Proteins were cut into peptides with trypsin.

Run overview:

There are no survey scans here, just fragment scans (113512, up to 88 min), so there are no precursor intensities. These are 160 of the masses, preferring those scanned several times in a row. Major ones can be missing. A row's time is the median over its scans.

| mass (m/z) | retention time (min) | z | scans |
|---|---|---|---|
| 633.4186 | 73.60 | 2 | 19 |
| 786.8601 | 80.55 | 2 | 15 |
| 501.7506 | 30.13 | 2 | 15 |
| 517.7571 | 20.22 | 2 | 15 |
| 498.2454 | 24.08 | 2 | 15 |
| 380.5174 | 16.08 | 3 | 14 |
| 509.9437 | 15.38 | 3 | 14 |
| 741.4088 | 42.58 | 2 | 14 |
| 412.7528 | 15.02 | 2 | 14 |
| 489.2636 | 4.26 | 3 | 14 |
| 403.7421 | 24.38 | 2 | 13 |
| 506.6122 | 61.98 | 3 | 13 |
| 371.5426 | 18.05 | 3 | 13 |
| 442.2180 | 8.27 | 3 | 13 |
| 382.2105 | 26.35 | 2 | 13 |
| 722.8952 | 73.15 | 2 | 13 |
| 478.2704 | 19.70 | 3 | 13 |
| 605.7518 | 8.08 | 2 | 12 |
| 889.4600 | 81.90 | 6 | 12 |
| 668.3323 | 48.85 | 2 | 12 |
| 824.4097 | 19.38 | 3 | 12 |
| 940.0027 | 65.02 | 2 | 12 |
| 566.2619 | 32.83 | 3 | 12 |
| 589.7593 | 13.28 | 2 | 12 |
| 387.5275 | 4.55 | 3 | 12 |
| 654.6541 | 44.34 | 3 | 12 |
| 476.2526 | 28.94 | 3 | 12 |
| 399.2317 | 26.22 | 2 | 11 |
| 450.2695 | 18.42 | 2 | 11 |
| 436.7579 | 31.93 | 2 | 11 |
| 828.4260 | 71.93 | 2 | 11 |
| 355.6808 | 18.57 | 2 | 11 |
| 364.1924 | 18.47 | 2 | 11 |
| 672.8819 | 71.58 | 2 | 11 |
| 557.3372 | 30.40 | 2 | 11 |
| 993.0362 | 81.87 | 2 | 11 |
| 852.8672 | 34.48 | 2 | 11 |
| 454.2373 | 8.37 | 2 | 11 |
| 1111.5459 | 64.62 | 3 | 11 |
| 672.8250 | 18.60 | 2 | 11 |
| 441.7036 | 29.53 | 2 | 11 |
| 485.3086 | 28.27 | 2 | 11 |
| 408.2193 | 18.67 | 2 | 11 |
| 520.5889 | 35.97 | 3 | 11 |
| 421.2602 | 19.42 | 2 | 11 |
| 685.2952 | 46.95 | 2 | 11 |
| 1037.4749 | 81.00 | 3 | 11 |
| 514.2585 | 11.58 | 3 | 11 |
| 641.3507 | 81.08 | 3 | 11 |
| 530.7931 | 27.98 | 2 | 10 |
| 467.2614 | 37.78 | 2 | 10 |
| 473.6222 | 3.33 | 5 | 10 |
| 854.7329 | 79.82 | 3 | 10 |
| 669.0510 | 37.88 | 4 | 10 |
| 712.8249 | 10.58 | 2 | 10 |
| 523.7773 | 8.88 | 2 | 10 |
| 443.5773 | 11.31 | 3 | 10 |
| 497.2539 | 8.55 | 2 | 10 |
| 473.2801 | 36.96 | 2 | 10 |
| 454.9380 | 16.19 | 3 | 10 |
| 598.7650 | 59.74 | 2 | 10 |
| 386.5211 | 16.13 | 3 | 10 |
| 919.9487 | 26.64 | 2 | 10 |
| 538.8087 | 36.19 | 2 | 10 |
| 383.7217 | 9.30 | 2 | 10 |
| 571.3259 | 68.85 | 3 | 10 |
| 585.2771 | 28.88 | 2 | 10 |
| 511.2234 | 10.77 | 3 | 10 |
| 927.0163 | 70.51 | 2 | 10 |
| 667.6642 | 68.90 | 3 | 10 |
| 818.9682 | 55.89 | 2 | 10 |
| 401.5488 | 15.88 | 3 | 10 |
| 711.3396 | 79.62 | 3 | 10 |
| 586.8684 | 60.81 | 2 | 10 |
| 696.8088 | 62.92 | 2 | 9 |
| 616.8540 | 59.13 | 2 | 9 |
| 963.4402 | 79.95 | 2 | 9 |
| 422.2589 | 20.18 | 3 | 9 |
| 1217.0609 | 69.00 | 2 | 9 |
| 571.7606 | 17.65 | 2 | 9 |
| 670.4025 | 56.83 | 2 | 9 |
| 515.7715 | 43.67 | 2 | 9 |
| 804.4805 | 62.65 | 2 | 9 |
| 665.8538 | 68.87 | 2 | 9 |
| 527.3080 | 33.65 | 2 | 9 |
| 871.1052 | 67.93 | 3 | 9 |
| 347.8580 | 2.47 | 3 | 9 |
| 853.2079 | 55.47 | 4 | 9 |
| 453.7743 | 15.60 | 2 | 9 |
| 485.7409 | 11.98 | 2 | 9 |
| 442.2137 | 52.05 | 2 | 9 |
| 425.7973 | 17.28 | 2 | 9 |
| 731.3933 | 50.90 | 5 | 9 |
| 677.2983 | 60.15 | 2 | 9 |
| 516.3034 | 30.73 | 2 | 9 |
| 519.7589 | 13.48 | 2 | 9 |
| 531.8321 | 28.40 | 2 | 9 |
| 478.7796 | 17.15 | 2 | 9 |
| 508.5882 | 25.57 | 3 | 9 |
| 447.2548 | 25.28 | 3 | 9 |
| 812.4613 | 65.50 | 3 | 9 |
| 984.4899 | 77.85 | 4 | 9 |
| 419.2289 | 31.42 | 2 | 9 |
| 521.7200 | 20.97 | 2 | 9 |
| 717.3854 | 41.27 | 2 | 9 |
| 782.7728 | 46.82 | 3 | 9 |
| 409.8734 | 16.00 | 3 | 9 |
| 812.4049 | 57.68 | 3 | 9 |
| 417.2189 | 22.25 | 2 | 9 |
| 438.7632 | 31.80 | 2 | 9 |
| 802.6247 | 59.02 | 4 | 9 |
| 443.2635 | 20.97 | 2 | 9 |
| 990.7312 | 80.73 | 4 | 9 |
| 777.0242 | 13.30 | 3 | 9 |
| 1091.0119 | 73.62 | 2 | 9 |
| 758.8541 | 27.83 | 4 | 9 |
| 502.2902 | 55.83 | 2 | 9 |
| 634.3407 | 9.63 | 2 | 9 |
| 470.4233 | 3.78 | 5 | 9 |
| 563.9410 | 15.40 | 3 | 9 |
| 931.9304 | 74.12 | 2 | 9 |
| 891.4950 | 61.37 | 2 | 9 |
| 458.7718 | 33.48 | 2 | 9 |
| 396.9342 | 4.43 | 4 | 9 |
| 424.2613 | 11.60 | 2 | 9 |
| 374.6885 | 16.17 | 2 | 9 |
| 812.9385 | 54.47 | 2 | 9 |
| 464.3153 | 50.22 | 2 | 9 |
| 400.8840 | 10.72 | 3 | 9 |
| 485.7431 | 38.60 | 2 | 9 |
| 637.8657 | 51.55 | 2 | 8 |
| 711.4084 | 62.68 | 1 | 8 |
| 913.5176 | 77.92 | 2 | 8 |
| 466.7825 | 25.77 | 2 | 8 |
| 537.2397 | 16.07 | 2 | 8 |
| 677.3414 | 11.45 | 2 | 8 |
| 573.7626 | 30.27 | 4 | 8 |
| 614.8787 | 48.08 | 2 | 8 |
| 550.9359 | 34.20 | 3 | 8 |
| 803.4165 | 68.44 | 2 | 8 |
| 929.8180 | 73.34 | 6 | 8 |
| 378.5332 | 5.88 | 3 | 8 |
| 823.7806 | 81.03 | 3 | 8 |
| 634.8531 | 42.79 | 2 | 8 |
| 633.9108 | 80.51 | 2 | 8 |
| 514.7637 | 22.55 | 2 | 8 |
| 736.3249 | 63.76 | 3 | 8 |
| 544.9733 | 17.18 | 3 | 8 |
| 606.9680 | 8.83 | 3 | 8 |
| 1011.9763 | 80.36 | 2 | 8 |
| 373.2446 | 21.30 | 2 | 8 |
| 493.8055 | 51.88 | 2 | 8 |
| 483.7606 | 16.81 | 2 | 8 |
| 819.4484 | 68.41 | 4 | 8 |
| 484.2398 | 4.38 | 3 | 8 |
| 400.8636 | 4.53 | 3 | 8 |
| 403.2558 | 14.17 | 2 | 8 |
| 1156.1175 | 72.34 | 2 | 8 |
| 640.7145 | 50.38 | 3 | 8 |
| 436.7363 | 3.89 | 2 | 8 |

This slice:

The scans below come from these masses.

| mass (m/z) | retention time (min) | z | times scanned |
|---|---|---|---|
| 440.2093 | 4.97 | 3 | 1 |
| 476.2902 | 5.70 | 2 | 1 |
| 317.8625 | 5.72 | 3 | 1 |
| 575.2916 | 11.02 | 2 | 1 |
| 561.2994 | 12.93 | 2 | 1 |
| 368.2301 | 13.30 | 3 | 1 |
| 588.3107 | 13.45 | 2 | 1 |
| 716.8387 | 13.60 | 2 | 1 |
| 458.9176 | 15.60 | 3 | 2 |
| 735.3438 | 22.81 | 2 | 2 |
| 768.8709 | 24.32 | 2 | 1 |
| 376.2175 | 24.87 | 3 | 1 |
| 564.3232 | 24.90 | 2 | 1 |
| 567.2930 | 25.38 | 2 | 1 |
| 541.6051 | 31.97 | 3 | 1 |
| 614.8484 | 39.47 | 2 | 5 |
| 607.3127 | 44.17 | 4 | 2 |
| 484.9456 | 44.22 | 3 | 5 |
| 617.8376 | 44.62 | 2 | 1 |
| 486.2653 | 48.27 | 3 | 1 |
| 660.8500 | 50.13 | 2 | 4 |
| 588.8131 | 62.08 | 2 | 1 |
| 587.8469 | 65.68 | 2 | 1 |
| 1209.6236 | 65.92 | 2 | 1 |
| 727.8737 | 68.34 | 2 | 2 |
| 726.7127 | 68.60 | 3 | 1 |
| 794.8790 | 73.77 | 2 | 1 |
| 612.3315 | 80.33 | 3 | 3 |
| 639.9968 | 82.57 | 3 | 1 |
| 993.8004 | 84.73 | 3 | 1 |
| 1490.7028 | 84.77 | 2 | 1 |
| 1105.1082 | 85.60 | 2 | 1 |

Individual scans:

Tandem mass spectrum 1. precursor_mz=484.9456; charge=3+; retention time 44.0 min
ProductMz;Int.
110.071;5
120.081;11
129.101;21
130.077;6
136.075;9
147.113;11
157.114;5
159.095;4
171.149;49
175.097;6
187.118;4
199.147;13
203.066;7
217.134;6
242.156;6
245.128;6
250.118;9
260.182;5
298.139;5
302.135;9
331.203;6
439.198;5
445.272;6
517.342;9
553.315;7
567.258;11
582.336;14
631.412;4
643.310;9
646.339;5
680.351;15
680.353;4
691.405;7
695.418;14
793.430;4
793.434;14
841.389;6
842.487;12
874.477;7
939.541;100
Candidate sequences:
* VVDSIPFLHNAIK (99%)
Assigned peaks:
147.11  y1
445.27  y4
582.34  y5
695.42  y6
842.49  y7
939.54  y8
129.10  y1-18
171.15  a2
203.07  internal DS
217.13  internal PF-28
245.13  internal PF
302.14  internal VDS
680.35  internal PFLHNA
110.07  imm(H)
120.08  imm(F)

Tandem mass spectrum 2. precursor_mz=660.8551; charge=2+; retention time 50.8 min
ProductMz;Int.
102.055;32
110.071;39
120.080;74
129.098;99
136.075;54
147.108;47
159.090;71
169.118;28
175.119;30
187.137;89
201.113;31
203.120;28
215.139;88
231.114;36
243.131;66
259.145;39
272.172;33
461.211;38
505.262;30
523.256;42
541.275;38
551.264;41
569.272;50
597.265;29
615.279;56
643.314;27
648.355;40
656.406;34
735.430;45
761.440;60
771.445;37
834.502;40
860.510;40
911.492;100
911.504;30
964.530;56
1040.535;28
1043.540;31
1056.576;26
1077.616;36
Candidate sequences:
* [Delta:H(2)C(2)]-FGTEVITETVAK (35%)
* anything else (65%)
Assigned peaks:
648.36  y6
761.44  y7
860.51  y8
231.11  b2
461.21  b4
203.12  a2
102.06  imm(E)
120.08  imm(F)

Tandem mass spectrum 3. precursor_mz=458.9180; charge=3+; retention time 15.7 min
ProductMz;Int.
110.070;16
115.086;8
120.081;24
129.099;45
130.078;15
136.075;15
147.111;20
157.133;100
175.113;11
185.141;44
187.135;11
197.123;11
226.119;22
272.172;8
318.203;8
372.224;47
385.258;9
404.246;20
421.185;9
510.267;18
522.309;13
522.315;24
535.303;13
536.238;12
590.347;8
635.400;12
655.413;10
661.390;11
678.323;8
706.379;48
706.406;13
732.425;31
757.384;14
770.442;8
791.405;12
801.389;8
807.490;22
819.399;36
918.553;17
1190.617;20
Candidate sequences:
* AIPGEHN[Deamidated]GIIPQK (75%)
* anything else (25%)
Assigned peaks:
147.11  y1
372.22  y3
655.41  y6
770.44  y7
1190.62  y11
157.13  a2
421.19  internal PGEH
110.07  imm(H)

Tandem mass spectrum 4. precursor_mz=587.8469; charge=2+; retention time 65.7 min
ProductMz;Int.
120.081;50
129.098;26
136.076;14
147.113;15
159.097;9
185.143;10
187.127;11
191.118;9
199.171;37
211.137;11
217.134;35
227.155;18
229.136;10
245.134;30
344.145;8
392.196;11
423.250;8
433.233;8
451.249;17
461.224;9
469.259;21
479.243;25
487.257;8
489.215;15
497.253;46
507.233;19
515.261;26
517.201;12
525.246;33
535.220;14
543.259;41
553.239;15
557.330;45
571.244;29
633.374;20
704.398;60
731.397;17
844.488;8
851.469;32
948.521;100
Candidate sequences:
* LLPFFPEIAK (99%)
Assigned peaks:
147.11  y1
557.33  y5
704.40  y6
851.47  y7
948.52  y8
392.20  internal PFF
487.26  internal FPEI
120.08  imm(F)

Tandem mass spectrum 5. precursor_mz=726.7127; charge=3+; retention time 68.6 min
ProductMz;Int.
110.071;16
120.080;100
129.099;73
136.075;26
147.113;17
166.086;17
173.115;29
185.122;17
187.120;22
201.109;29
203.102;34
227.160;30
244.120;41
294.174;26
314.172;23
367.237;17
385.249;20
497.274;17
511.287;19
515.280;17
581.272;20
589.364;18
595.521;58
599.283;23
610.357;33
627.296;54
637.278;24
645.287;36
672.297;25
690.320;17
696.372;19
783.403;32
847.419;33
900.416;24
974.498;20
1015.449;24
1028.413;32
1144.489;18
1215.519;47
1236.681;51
Candidate sequences: no peptide assigned

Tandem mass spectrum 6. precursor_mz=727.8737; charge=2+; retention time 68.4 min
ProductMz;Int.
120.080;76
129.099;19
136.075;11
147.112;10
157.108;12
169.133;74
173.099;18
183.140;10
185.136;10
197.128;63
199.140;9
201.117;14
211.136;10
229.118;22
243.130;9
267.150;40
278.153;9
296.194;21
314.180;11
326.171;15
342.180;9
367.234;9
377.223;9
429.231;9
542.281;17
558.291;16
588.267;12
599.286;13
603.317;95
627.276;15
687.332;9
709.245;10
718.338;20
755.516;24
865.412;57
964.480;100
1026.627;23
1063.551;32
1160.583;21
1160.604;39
Candidate sequences:
* FFPVVFDPEVMK (99%)
Assigned peaks:
147.11  y1
278.15  y2
377.22  y3
603.32  y5
718.34  y6
865.41  y7
964.48  y8
1063.55  y9
1160.60  y10
267.15  a2
169.13  internal PV-28
197.13  internal PV
229.12  internal EV
326.17  internal PEV
558.29  internal PVVFD
120.08  imm(F)

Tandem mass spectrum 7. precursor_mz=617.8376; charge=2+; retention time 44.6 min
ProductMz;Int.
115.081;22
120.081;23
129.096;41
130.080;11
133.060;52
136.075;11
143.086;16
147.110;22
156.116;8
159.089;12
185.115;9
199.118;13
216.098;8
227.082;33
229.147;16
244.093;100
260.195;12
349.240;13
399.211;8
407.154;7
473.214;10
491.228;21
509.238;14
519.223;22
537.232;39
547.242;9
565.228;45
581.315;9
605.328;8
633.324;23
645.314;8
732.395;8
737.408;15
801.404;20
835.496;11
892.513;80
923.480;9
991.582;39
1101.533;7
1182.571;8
Candidate sequences:
* DQVGGYELLIK (99%)
Assigned peaks:
147.11  y1
260.20  y2
835.50  y7
892.51  y8
991.58  y9
244.09  b2
216.10  a2
407.15  internal GGYE
136.08  imm(Y)

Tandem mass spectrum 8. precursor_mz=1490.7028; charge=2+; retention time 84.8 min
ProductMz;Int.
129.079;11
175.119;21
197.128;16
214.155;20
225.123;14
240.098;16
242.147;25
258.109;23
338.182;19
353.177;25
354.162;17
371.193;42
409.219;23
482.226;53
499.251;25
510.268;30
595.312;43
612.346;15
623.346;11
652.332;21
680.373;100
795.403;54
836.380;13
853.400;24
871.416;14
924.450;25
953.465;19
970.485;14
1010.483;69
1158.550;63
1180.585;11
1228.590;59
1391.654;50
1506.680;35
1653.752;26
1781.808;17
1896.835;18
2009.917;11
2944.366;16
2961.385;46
Candidate sequences:
* QLEQLGSDVLDQFDYAFSENGLTAYR picked at isotope +1 (99%)
Assigned peaks:
175.12  y1
338.18  y2
409.22  y3
510.27  y4
623.35  y5
680.37  y6
1010.48  y9
1228.59  y11
1391.65  y12
1506.68  y13
1653.75  y14
1781.81  y15
1896.84  y16
2009.92  y17
242.15  b2
371.19  b3
499.25  b4
871.42  b8
970.49  b9
225.12  b2-17
353.18  b3-18
354.16  b3-17
482.23  b4-17
595.31  b5-17
652.33  b6-17
853.40  b8-18
953.47  b9-17
1180.59  b11-18
214.16  a2
240.10  internal EQ-18
258.11  internal EQ

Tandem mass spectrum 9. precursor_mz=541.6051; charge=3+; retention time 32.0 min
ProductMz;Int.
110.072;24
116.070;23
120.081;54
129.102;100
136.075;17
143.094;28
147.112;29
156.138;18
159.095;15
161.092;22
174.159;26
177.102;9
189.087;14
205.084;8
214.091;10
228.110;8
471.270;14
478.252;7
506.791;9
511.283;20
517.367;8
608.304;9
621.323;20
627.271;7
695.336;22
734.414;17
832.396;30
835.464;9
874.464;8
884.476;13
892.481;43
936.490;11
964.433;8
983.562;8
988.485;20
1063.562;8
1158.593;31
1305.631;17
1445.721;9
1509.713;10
Candidate sequences:
* LGFM[Oxidation]GLGVHSGGFAEK (99%)
Assigned peaks:
147.11  y1
608.30  y6
695.34  y7
832.40  y8
988.49  y10
1158.59  y12
1305.63  y13
1509.71  y15
129.10  y1-18
1445.72  y15-64
110.07  imm(H)
120.08  imm(F)

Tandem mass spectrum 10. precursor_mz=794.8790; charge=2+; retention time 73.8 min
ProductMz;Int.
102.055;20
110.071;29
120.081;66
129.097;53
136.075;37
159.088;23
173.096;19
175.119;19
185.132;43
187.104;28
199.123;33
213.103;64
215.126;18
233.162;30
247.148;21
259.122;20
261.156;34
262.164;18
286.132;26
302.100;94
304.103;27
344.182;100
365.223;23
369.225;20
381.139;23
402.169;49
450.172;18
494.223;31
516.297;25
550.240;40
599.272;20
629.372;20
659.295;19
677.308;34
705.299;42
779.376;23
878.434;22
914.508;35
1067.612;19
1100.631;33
Candidate sequences: no confident match

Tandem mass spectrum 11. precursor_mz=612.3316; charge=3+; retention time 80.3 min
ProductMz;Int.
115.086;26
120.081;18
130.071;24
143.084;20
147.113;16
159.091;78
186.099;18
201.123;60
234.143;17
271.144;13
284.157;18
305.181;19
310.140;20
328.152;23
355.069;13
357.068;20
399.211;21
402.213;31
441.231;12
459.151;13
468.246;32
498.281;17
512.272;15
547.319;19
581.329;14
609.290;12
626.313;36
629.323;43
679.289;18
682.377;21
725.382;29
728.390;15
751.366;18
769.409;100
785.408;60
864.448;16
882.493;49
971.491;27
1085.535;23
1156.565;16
Candidate sequences:
* EVPETIANVISTLYASK (99%)
Assigned peaks:
147.11  y1
234.14  y2
305.18  y3
468.25  y4
581.33  y5
682.38  y6
769.41  y7
882.49  y8
201.12  a2
310.14  internal PET-18
328.15  internal PET
441.23  internal PETI
512.27  internal PETIA
626.31  internal PETIAN
Probable second peptide in the scan: AANDSFAANWGVMVSHR/3 at m/z 611.62, with y3 399.21, y4 498.28, y6 728.39, y7 785.41, y8 971.49, y9 1085.54, y10 1156.57

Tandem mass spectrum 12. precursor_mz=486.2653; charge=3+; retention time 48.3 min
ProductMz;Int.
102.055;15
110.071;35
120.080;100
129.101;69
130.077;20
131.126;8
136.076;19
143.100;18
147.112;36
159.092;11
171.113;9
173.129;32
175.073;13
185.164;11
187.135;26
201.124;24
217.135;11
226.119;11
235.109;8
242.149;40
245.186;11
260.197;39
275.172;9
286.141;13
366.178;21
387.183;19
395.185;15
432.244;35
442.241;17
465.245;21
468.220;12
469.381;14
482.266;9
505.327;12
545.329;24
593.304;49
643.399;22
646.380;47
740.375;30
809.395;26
Candidate sequences:
* DLHVQFATLGDLK (99%)
Assigned peaks:
147.11  y1
260.20  y2
432.24  y4
545.33  y5
646.38  y6
366.18  b3
465.25  b4
593.30  b5
740.38  b6
129.10  y1-18
201.12  a2
171.11  internal LG
286.14  internal LGD
110.07  imm(H)
120.08  imm(F)

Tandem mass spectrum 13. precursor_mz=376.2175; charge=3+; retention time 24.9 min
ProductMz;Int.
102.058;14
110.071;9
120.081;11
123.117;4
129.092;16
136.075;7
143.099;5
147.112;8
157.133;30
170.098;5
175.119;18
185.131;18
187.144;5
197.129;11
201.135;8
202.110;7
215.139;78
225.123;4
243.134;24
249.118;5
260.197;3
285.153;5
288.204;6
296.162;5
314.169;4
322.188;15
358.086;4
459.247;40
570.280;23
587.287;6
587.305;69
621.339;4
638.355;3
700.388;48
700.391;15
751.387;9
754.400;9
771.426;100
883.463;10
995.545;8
Candidate sequences:
* LEIAIQHFR (99%)
Assigned peaks:
175.12  y1
322.19  y2
459.25  y3
587.31  y4
700.39  y5
771.43  y6
243.13  b2
570.28  y4-17
754.40  y6-17
995.55  y8-18
225.12  b2-18
215.14  a2
296.16  internal EIA-18
314.17  internal EIA
110.07  imm(H)
120.08  imm(F)

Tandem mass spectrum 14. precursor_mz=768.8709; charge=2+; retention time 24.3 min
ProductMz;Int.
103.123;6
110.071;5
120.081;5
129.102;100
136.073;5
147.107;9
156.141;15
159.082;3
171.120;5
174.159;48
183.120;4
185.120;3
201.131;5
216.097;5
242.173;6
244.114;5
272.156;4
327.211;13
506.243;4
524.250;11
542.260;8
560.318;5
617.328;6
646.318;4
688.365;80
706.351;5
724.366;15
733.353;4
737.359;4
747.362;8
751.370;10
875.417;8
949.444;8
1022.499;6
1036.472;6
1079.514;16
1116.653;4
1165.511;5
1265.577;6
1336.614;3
Candidate sequences:
* LSAGEGFQTDLENR (90%)
Assigned peaks:
646.32  y5
747.36  y6
875.42  y7
1022.50  y8
1079.51  y9
1265.58  y11
1336.61  y12
272.16  b3
120.08  imm(F)

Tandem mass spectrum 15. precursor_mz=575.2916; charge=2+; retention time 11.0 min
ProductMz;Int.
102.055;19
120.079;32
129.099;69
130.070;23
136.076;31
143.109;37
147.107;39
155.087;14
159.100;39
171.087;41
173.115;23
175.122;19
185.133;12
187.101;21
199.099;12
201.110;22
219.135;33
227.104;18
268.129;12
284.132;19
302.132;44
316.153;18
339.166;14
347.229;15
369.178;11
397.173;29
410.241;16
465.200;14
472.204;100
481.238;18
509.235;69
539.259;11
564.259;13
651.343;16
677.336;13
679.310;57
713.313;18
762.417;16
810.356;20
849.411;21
Candidate sequences:
* EATGLLAGM[Oxidation]NR picked at isotope +1 (40%)
* anything else (60%)
Assigned peaks:
175.12  y1
564.26  y5
677.34  y6
302.13  b3
102.06  a1

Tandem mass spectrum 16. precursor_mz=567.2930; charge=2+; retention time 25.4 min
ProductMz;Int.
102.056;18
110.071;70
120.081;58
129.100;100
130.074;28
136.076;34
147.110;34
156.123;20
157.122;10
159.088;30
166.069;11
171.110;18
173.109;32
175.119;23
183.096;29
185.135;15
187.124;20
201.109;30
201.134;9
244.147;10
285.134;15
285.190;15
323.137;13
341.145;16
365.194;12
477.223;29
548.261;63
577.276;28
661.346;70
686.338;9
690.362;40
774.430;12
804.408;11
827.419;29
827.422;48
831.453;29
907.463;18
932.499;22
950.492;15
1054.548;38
Candidate sequences:
* EATGLLAGMNR picked at isotope +1 (99%)
Assigned peaks:
175.12  y1
477.22  y4
548.26  y5
661.35  y6
774.43  y7
831.45  y8
932.50  y9
341.15  b4-18
102.06  a1

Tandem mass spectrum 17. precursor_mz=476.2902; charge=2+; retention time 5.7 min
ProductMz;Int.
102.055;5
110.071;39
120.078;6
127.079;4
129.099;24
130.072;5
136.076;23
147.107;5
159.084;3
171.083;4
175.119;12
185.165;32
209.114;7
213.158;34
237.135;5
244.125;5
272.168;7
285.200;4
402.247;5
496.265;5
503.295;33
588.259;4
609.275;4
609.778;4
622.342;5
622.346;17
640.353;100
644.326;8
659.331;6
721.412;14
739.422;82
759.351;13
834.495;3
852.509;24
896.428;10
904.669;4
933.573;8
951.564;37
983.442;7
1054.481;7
Candidate sequences:
* VLVHTQVR (99%)
Assigned peaks:
175.12  y1
402.25  y3
503.30  y4
640.35  y5
739.42  y6
852.51  y7
213.16  b2
622.34  y5-18
721.41  y6-18
834.50  y7-18
185.17  a2
237.14  internal VH
110.07  imm(H)

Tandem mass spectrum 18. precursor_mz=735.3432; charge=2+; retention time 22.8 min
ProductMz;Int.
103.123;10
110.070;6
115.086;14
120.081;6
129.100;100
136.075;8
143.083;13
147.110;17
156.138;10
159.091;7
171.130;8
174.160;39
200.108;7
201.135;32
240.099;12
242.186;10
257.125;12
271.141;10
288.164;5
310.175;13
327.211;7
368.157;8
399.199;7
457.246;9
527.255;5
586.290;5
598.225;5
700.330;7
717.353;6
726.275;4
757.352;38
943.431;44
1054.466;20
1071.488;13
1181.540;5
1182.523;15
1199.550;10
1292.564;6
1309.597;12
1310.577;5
Candidate sequences:
* AAQQQWGNEFYK (99%)
Assigned peaks:
310.18  y2
457.25  y3
586.29  y4
700.33  y5
757.35  y6
943.43  y7
1071.49  y8
1199.55  y9
143.08  b2
271.14  b3
399.20  b4
527.26  b5
1054.47  y8-17
1181.54  y9-18
1182.52  y9-17
1309.60  y10-18
1310.58  y10-17
115.09  a2
257.13  internal QQ
120.08  imm(F)
136.08  imm(Y)
159.09  imm(W)

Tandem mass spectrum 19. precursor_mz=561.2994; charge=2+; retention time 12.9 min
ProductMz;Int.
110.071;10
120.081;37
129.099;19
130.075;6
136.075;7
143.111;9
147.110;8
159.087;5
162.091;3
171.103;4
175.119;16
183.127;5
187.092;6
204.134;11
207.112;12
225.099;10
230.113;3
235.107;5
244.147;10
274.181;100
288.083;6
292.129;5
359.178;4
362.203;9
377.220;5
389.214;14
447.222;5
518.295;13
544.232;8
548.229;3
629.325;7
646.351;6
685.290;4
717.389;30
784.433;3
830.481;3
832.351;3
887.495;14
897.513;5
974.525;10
Candidate sequences:
* FSGIAQGVGTGK (99%)
Assigned peaks:
147.11  y1
204.13  y2
362.20  y4
518.30  y6
646.35  y7
717.39  y8
887.50  y10
974.53  y11
235.11  b2
292.13  b3
629.33  y7-17
207.11  a2
120.08  imm(F)

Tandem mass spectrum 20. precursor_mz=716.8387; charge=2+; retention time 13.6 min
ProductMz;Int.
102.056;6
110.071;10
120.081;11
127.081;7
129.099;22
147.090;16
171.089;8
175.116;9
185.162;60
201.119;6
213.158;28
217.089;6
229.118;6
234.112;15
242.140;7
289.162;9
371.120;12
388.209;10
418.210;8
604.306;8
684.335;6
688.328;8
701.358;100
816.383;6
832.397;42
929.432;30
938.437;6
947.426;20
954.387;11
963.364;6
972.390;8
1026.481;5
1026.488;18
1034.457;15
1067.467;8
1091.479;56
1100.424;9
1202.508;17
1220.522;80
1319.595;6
Candidate sequences:
* IVEGSDMPSVENR (99%)
Assigned peaks:
175.12  y1
289.16  y2
604.31  y5
701.36  y6
832.40  y7
947.43  y8
1034.46  y9
1091.48  y10
1220.52  y11
1319.60  y12
213.16  b2
684.34  y6-17
1202.51  y11-18
229.12  internal VE
102.06  imm(E)

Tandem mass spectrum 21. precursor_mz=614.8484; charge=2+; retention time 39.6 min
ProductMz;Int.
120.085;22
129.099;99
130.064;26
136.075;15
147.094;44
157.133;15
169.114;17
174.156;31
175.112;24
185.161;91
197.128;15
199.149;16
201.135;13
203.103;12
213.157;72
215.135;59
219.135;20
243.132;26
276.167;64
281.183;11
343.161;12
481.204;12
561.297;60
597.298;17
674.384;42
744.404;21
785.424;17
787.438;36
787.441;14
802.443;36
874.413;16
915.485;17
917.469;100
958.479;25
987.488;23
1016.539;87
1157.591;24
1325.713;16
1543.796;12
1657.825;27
Candidate sequences:
* VLVDQLGLDTR (99%)
Assigned peaks:
276.17  y2
561.30  y5
674.38  y6
802.44  y7
917.47  y8
1016.54  y9
213.16  b2
343.16  internal VDQ

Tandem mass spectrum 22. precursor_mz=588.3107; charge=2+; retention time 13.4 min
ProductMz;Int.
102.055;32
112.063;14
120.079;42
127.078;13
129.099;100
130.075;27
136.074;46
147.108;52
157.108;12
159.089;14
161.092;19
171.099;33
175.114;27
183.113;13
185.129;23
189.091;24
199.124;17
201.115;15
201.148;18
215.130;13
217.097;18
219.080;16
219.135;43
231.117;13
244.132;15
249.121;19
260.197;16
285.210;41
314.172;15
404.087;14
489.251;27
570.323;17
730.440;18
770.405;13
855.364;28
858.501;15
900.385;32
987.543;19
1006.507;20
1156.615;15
Candidate sequences:
* TSEQEEVILK (90%)
Assigned peaks:
260.20  y2
730.44  y6
858.50  y7
987.54  y8
189.09  b2
161.09  a2
102.06  imm(E)

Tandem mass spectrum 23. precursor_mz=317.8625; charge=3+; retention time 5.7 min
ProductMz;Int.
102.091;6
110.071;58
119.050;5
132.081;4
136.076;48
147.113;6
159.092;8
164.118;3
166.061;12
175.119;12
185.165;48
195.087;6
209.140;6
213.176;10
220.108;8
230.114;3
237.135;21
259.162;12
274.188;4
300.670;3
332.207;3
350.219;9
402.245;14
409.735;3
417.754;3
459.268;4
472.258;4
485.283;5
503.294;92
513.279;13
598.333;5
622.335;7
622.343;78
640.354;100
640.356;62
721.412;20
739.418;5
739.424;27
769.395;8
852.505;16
The same neutral mass as scan 17, at another charge and at about the same time. Recurring here: that scan's y1, y3, y4, y5, y6 and y7.
Candidate sequences:
* VLVHTQVR (99%)
Assigned peaks:
175.12  y1
274.19  y2
402.25  y3
503.29  y4
640.35  y5
739.42  y6
852.51  y7
485.28  y4-18
622.34  y5-18
721.41  y6-18
417.75  y7-18^2
185.17  a2
209.14  internal VH-28
230.11  internal TQ
237.14  internal VH
350.22  internal LVH
110.07  imm(H)

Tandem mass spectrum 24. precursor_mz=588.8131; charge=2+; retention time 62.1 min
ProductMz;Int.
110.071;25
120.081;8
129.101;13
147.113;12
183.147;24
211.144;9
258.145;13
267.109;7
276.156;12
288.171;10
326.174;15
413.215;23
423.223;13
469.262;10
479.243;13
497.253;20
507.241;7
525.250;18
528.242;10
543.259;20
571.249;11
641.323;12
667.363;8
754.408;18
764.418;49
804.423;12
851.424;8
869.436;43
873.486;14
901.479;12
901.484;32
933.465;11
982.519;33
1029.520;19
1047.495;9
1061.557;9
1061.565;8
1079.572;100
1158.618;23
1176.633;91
Candidate sequences:
* PPLDILDHEK (99%)
Assigned peaks:
147.11  y1
276.16  y2
413.22  y3
528.24  y4
641.32  y5
754.41  y6
869.44  y7
982.52  y8
1079.57  y9
423.22  b4
764.42  b7
901.48  b8
129.10  y1-18
258.15  y2-18
851.42  y7-18
1061.57  y9-18
873.49  a8
183.15  internal PL-28
211.14  internal PL
267.11  internal HE
667.36  internal PLDILD
110.07  imm(H)

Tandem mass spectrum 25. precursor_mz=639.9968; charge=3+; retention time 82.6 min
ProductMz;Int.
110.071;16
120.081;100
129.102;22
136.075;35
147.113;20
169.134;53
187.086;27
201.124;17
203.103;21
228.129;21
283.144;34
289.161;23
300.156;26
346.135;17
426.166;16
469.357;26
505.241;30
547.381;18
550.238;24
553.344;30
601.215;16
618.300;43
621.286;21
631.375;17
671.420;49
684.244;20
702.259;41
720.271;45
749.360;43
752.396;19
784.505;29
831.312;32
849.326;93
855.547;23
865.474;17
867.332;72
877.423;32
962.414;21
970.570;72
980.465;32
Candidate sequences:
* LNEDTLVGVVQMITDNR picked at isotope +1 (70%)
* anything else (30%)
Assigned peaks:
289.16  y2
505.24  y4
749.36  y6
877.42  y7

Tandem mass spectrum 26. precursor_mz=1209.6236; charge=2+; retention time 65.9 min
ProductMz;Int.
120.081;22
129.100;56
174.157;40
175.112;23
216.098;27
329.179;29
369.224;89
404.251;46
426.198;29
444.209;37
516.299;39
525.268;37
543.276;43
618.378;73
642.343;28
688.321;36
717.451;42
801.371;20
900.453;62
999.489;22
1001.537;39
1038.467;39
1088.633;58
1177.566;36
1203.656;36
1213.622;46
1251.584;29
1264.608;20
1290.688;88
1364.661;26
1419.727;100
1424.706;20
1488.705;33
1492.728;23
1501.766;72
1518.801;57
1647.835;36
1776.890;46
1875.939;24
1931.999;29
Candidate sequences:
* LGSADVVEEVESDGSNIVTITGVK (90%)
Assigned peaks:
404.25  y4
618.38  y6
717.45  y7
1088.63  y11
1203.66  y12
1290.69  y13
1419.73  y14
1518.80  y15
1647.84  y16
1776.89  y17
1875.94  y18
329.18  b4
444.21  b5
543.28  b6
642.34  b7
999.49  b10
1501.77  y15-17
426.20  b5-18
525.27  b6-18
216.10  internal GSA

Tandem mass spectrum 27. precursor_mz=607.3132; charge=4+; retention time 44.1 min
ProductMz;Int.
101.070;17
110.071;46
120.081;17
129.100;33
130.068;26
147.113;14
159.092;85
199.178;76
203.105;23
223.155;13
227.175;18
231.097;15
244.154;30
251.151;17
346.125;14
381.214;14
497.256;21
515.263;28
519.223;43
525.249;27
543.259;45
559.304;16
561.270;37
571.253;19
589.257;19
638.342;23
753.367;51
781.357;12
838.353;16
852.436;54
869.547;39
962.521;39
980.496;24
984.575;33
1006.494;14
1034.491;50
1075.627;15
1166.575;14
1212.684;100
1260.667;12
Candidate sequences:
* LIDTLQGHEGPVWQVDWAHPK (90%)
Assigned peaks:
147.11  y1
638.34  y5
753.37  y6
852.44  y7
980.50  y8
1166.58  y9
227.18  b2
1260.67  b12
199.18  a2
101.07  imm(Q)
110.07  imm(H)
159.09  imm(W)

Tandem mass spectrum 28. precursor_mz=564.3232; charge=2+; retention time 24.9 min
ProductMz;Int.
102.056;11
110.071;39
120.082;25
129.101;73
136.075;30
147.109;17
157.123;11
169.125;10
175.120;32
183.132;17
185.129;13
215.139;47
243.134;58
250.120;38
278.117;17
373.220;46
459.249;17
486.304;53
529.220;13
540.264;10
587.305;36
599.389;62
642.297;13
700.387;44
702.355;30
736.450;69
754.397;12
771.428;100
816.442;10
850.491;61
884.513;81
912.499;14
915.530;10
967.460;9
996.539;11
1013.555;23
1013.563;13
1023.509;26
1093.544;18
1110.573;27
Candidate sequences:
* LEIAIQHFR picked at isotope +1 (99%)
Assigned peaks:
175.12  y1
459.25  y3
587.31  y4
700.39  y5
771.43  y6
884.51  y7
1013.56  y8
243.13  b2
754.40  y6-17
996.54  y8-17
215.14  a2
185.13  internal IA
102.06  imm(E)
110.07  imm(H)
120.08  imm(F)

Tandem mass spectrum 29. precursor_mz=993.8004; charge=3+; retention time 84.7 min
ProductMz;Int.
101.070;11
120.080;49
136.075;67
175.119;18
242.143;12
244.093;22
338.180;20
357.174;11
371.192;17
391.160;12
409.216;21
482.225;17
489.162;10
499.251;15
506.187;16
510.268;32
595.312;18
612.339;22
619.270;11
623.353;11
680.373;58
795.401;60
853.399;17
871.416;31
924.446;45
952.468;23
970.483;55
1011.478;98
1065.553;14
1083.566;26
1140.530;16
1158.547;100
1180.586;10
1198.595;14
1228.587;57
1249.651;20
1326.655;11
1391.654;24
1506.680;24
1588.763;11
Candidate sequences:
* QLEQLGSDVLDQFDYAFSENGLTAYR (99%)
Assigned peaks:
175.12  y1
338.18  y2
409.22  y3
510.27  y4
623.35  y5
680.37  y6
1228.59  y11
1391.65  y12
1506.68  y13
371.19  b3
499.25  b4
612.34  b5
871.42  b8
970.48  b9
1083.57  b10
1198.60  b11
1326.66  b12
1588.76  b14
1140.53  y10-17
482.23  b4-17
595.31  b5-17
853.40  b8-18
952.47  b9-18
1065.55  b10-18
1180.59  b11-18
101.07  a1
244.09  internal DQ
391.16  internal DQF
506.19  internal DQFD
120.08  imm(F)
136.08  imm(Y)

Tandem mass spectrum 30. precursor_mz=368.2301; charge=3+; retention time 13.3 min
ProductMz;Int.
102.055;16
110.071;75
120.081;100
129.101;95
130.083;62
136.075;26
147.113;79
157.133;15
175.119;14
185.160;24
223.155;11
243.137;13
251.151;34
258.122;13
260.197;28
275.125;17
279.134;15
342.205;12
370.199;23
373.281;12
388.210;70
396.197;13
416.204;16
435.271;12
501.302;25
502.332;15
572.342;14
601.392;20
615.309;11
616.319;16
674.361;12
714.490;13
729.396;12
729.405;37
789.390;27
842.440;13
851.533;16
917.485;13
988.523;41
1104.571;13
Candidate sequences:
* LHHIVELLK picked at isotope +1 (90%)
Assigned peaks:
147.11  y1
260.20  y2
373.28  y3
601.39  y5
851.53  y7
251.15  b2
388.21  b3
729.41  b6
129.10  y1-18
370.20  b3-18
223.16  a2
275.13  internal HH
342.21  internal IVE
102.06  imm(E)
110.07  imm(H)

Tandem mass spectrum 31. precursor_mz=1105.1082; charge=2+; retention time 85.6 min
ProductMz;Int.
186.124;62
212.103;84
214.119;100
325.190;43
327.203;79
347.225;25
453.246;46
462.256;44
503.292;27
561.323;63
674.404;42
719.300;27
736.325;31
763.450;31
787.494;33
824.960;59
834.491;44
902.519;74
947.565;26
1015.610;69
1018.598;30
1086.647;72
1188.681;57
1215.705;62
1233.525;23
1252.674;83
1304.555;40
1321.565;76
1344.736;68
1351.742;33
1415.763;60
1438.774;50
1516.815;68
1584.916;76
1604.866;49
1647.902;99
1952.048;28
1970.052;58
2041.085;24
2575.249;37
Candidate sequences:
* NVIFSPLSVSM[Oxidation]ALAFLSLGAR (99%)
Assigned peaks:
503.29  y5
763.45  y7
834.49  y8
947.57  y9
1018.60  y10
1252.67  y12
1351.74  y13
1438.77  y14
824.96  y16^2
214.12  b2
327.20  b3
1188.68  y12-64
1584.92  y16-64
186.12  a2

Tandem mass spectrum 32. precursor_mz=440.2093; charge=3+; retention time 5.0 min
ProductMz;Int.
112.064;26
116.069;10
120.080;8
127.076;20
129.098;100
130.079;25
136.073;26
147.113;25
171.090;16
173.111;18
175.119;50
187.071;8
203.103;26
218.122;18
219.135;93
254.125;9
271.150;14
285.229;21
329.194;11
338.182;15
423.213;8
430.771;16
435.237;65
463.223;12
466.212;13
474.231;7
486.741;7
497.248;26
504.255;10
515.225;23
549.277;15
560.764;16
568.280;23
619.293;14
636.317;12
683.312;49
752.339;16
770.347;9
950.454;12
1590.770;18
Candidate sequences:
* NRPEADSNPYR (99%)
Assigned peaks:
175.12  y1
338.18  y2
435.24  y3
218.12  y3^2
549.28  y4
636.32  y5
271.15  b2
497.25  b4
568.28  b5
683.31  b6
770.35  b7
619.29  y5-17
254.13  b2-17
127.08  b2-18^2
752.34  b7-18

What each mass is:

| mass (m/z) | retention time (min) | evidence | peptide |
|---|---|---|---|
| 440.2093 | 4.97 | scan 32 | NRPEADSNPYR |
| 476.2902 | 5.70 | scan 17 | VLVHTQVR |
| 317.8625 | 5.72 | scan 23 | VLVHTQVR |
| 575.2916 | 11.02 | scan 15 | EATGLLAGM[Oxidation]NR picked at isotope +1 (only a guess) |
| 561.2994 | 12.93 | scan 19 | FSGIAQGVGTGK |
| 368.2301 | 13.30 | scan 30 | LHHIVELLK picked at isotope +1 |
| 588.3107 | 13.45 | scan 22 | TSEQEEVILK |
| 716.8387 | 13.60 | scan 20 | IVEGSDMPSVENR |
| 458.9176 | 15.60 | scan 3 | AIPGEHN[Deamidated]GIIPQK (uncertain) |
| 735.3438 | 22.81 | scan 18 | AAQQQWGNEFYK |
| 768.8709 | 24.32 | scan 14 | LSAGEGFQTDLENR |
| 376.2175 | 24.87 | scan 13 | LEIAIQHFR |
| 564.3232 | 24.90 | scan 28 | LEIAIQHFR picked at isotope +1 |
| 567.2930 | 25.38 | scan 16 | EATGLLAGMNR picked at isotope +1 |
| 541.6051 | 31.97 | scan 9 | LGFM[Oxidation]GLGVHSGGFAEK |
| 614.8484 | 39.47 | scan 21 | VLVDQLGLDTR |
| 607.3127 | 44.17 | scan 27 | LIDTLQGHEGPVWQVDWAHPK |
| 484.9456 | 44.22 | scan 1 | VVDSIPFLHNAIK |
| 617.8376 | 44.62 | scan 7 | DQVGGYELLIK |
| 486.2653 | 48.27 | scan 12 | DLHVQFATLGDLK |
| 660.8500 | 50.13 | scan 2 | [Delta:H(2)C(2)]-FGTEVITETVAK (only a guess) |
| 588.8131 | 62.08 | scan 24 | PPLDILDHEK |
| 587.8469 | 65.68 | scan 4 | LLPFFPEIAK |
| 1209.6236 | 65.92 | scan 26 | LGSADVVEEVESDGSNIVTITGVK |
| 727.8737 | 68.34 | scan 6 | FFPVVFDPEVMK |
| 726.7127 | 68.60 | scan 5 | no label |
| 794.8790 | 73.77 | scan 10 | no label |
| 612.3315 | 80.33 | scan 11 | EVPETIANVISTLYASK |
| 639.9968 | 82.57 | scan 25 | LNEDTLVGVVQMITDNR picked at isotope +1 (uncertain) |
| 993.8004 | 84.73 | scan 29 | QLEQLGSDVLDQFDYAFSENGLTAYR |
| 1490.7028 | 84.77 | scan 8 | QLEQLGSDVLDQFDYAFSENGLTAYR picked at isotope +1 |
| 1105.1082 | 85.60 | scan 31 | NVIFSPLSVSM[Oxidation]ALAFLSLGAR |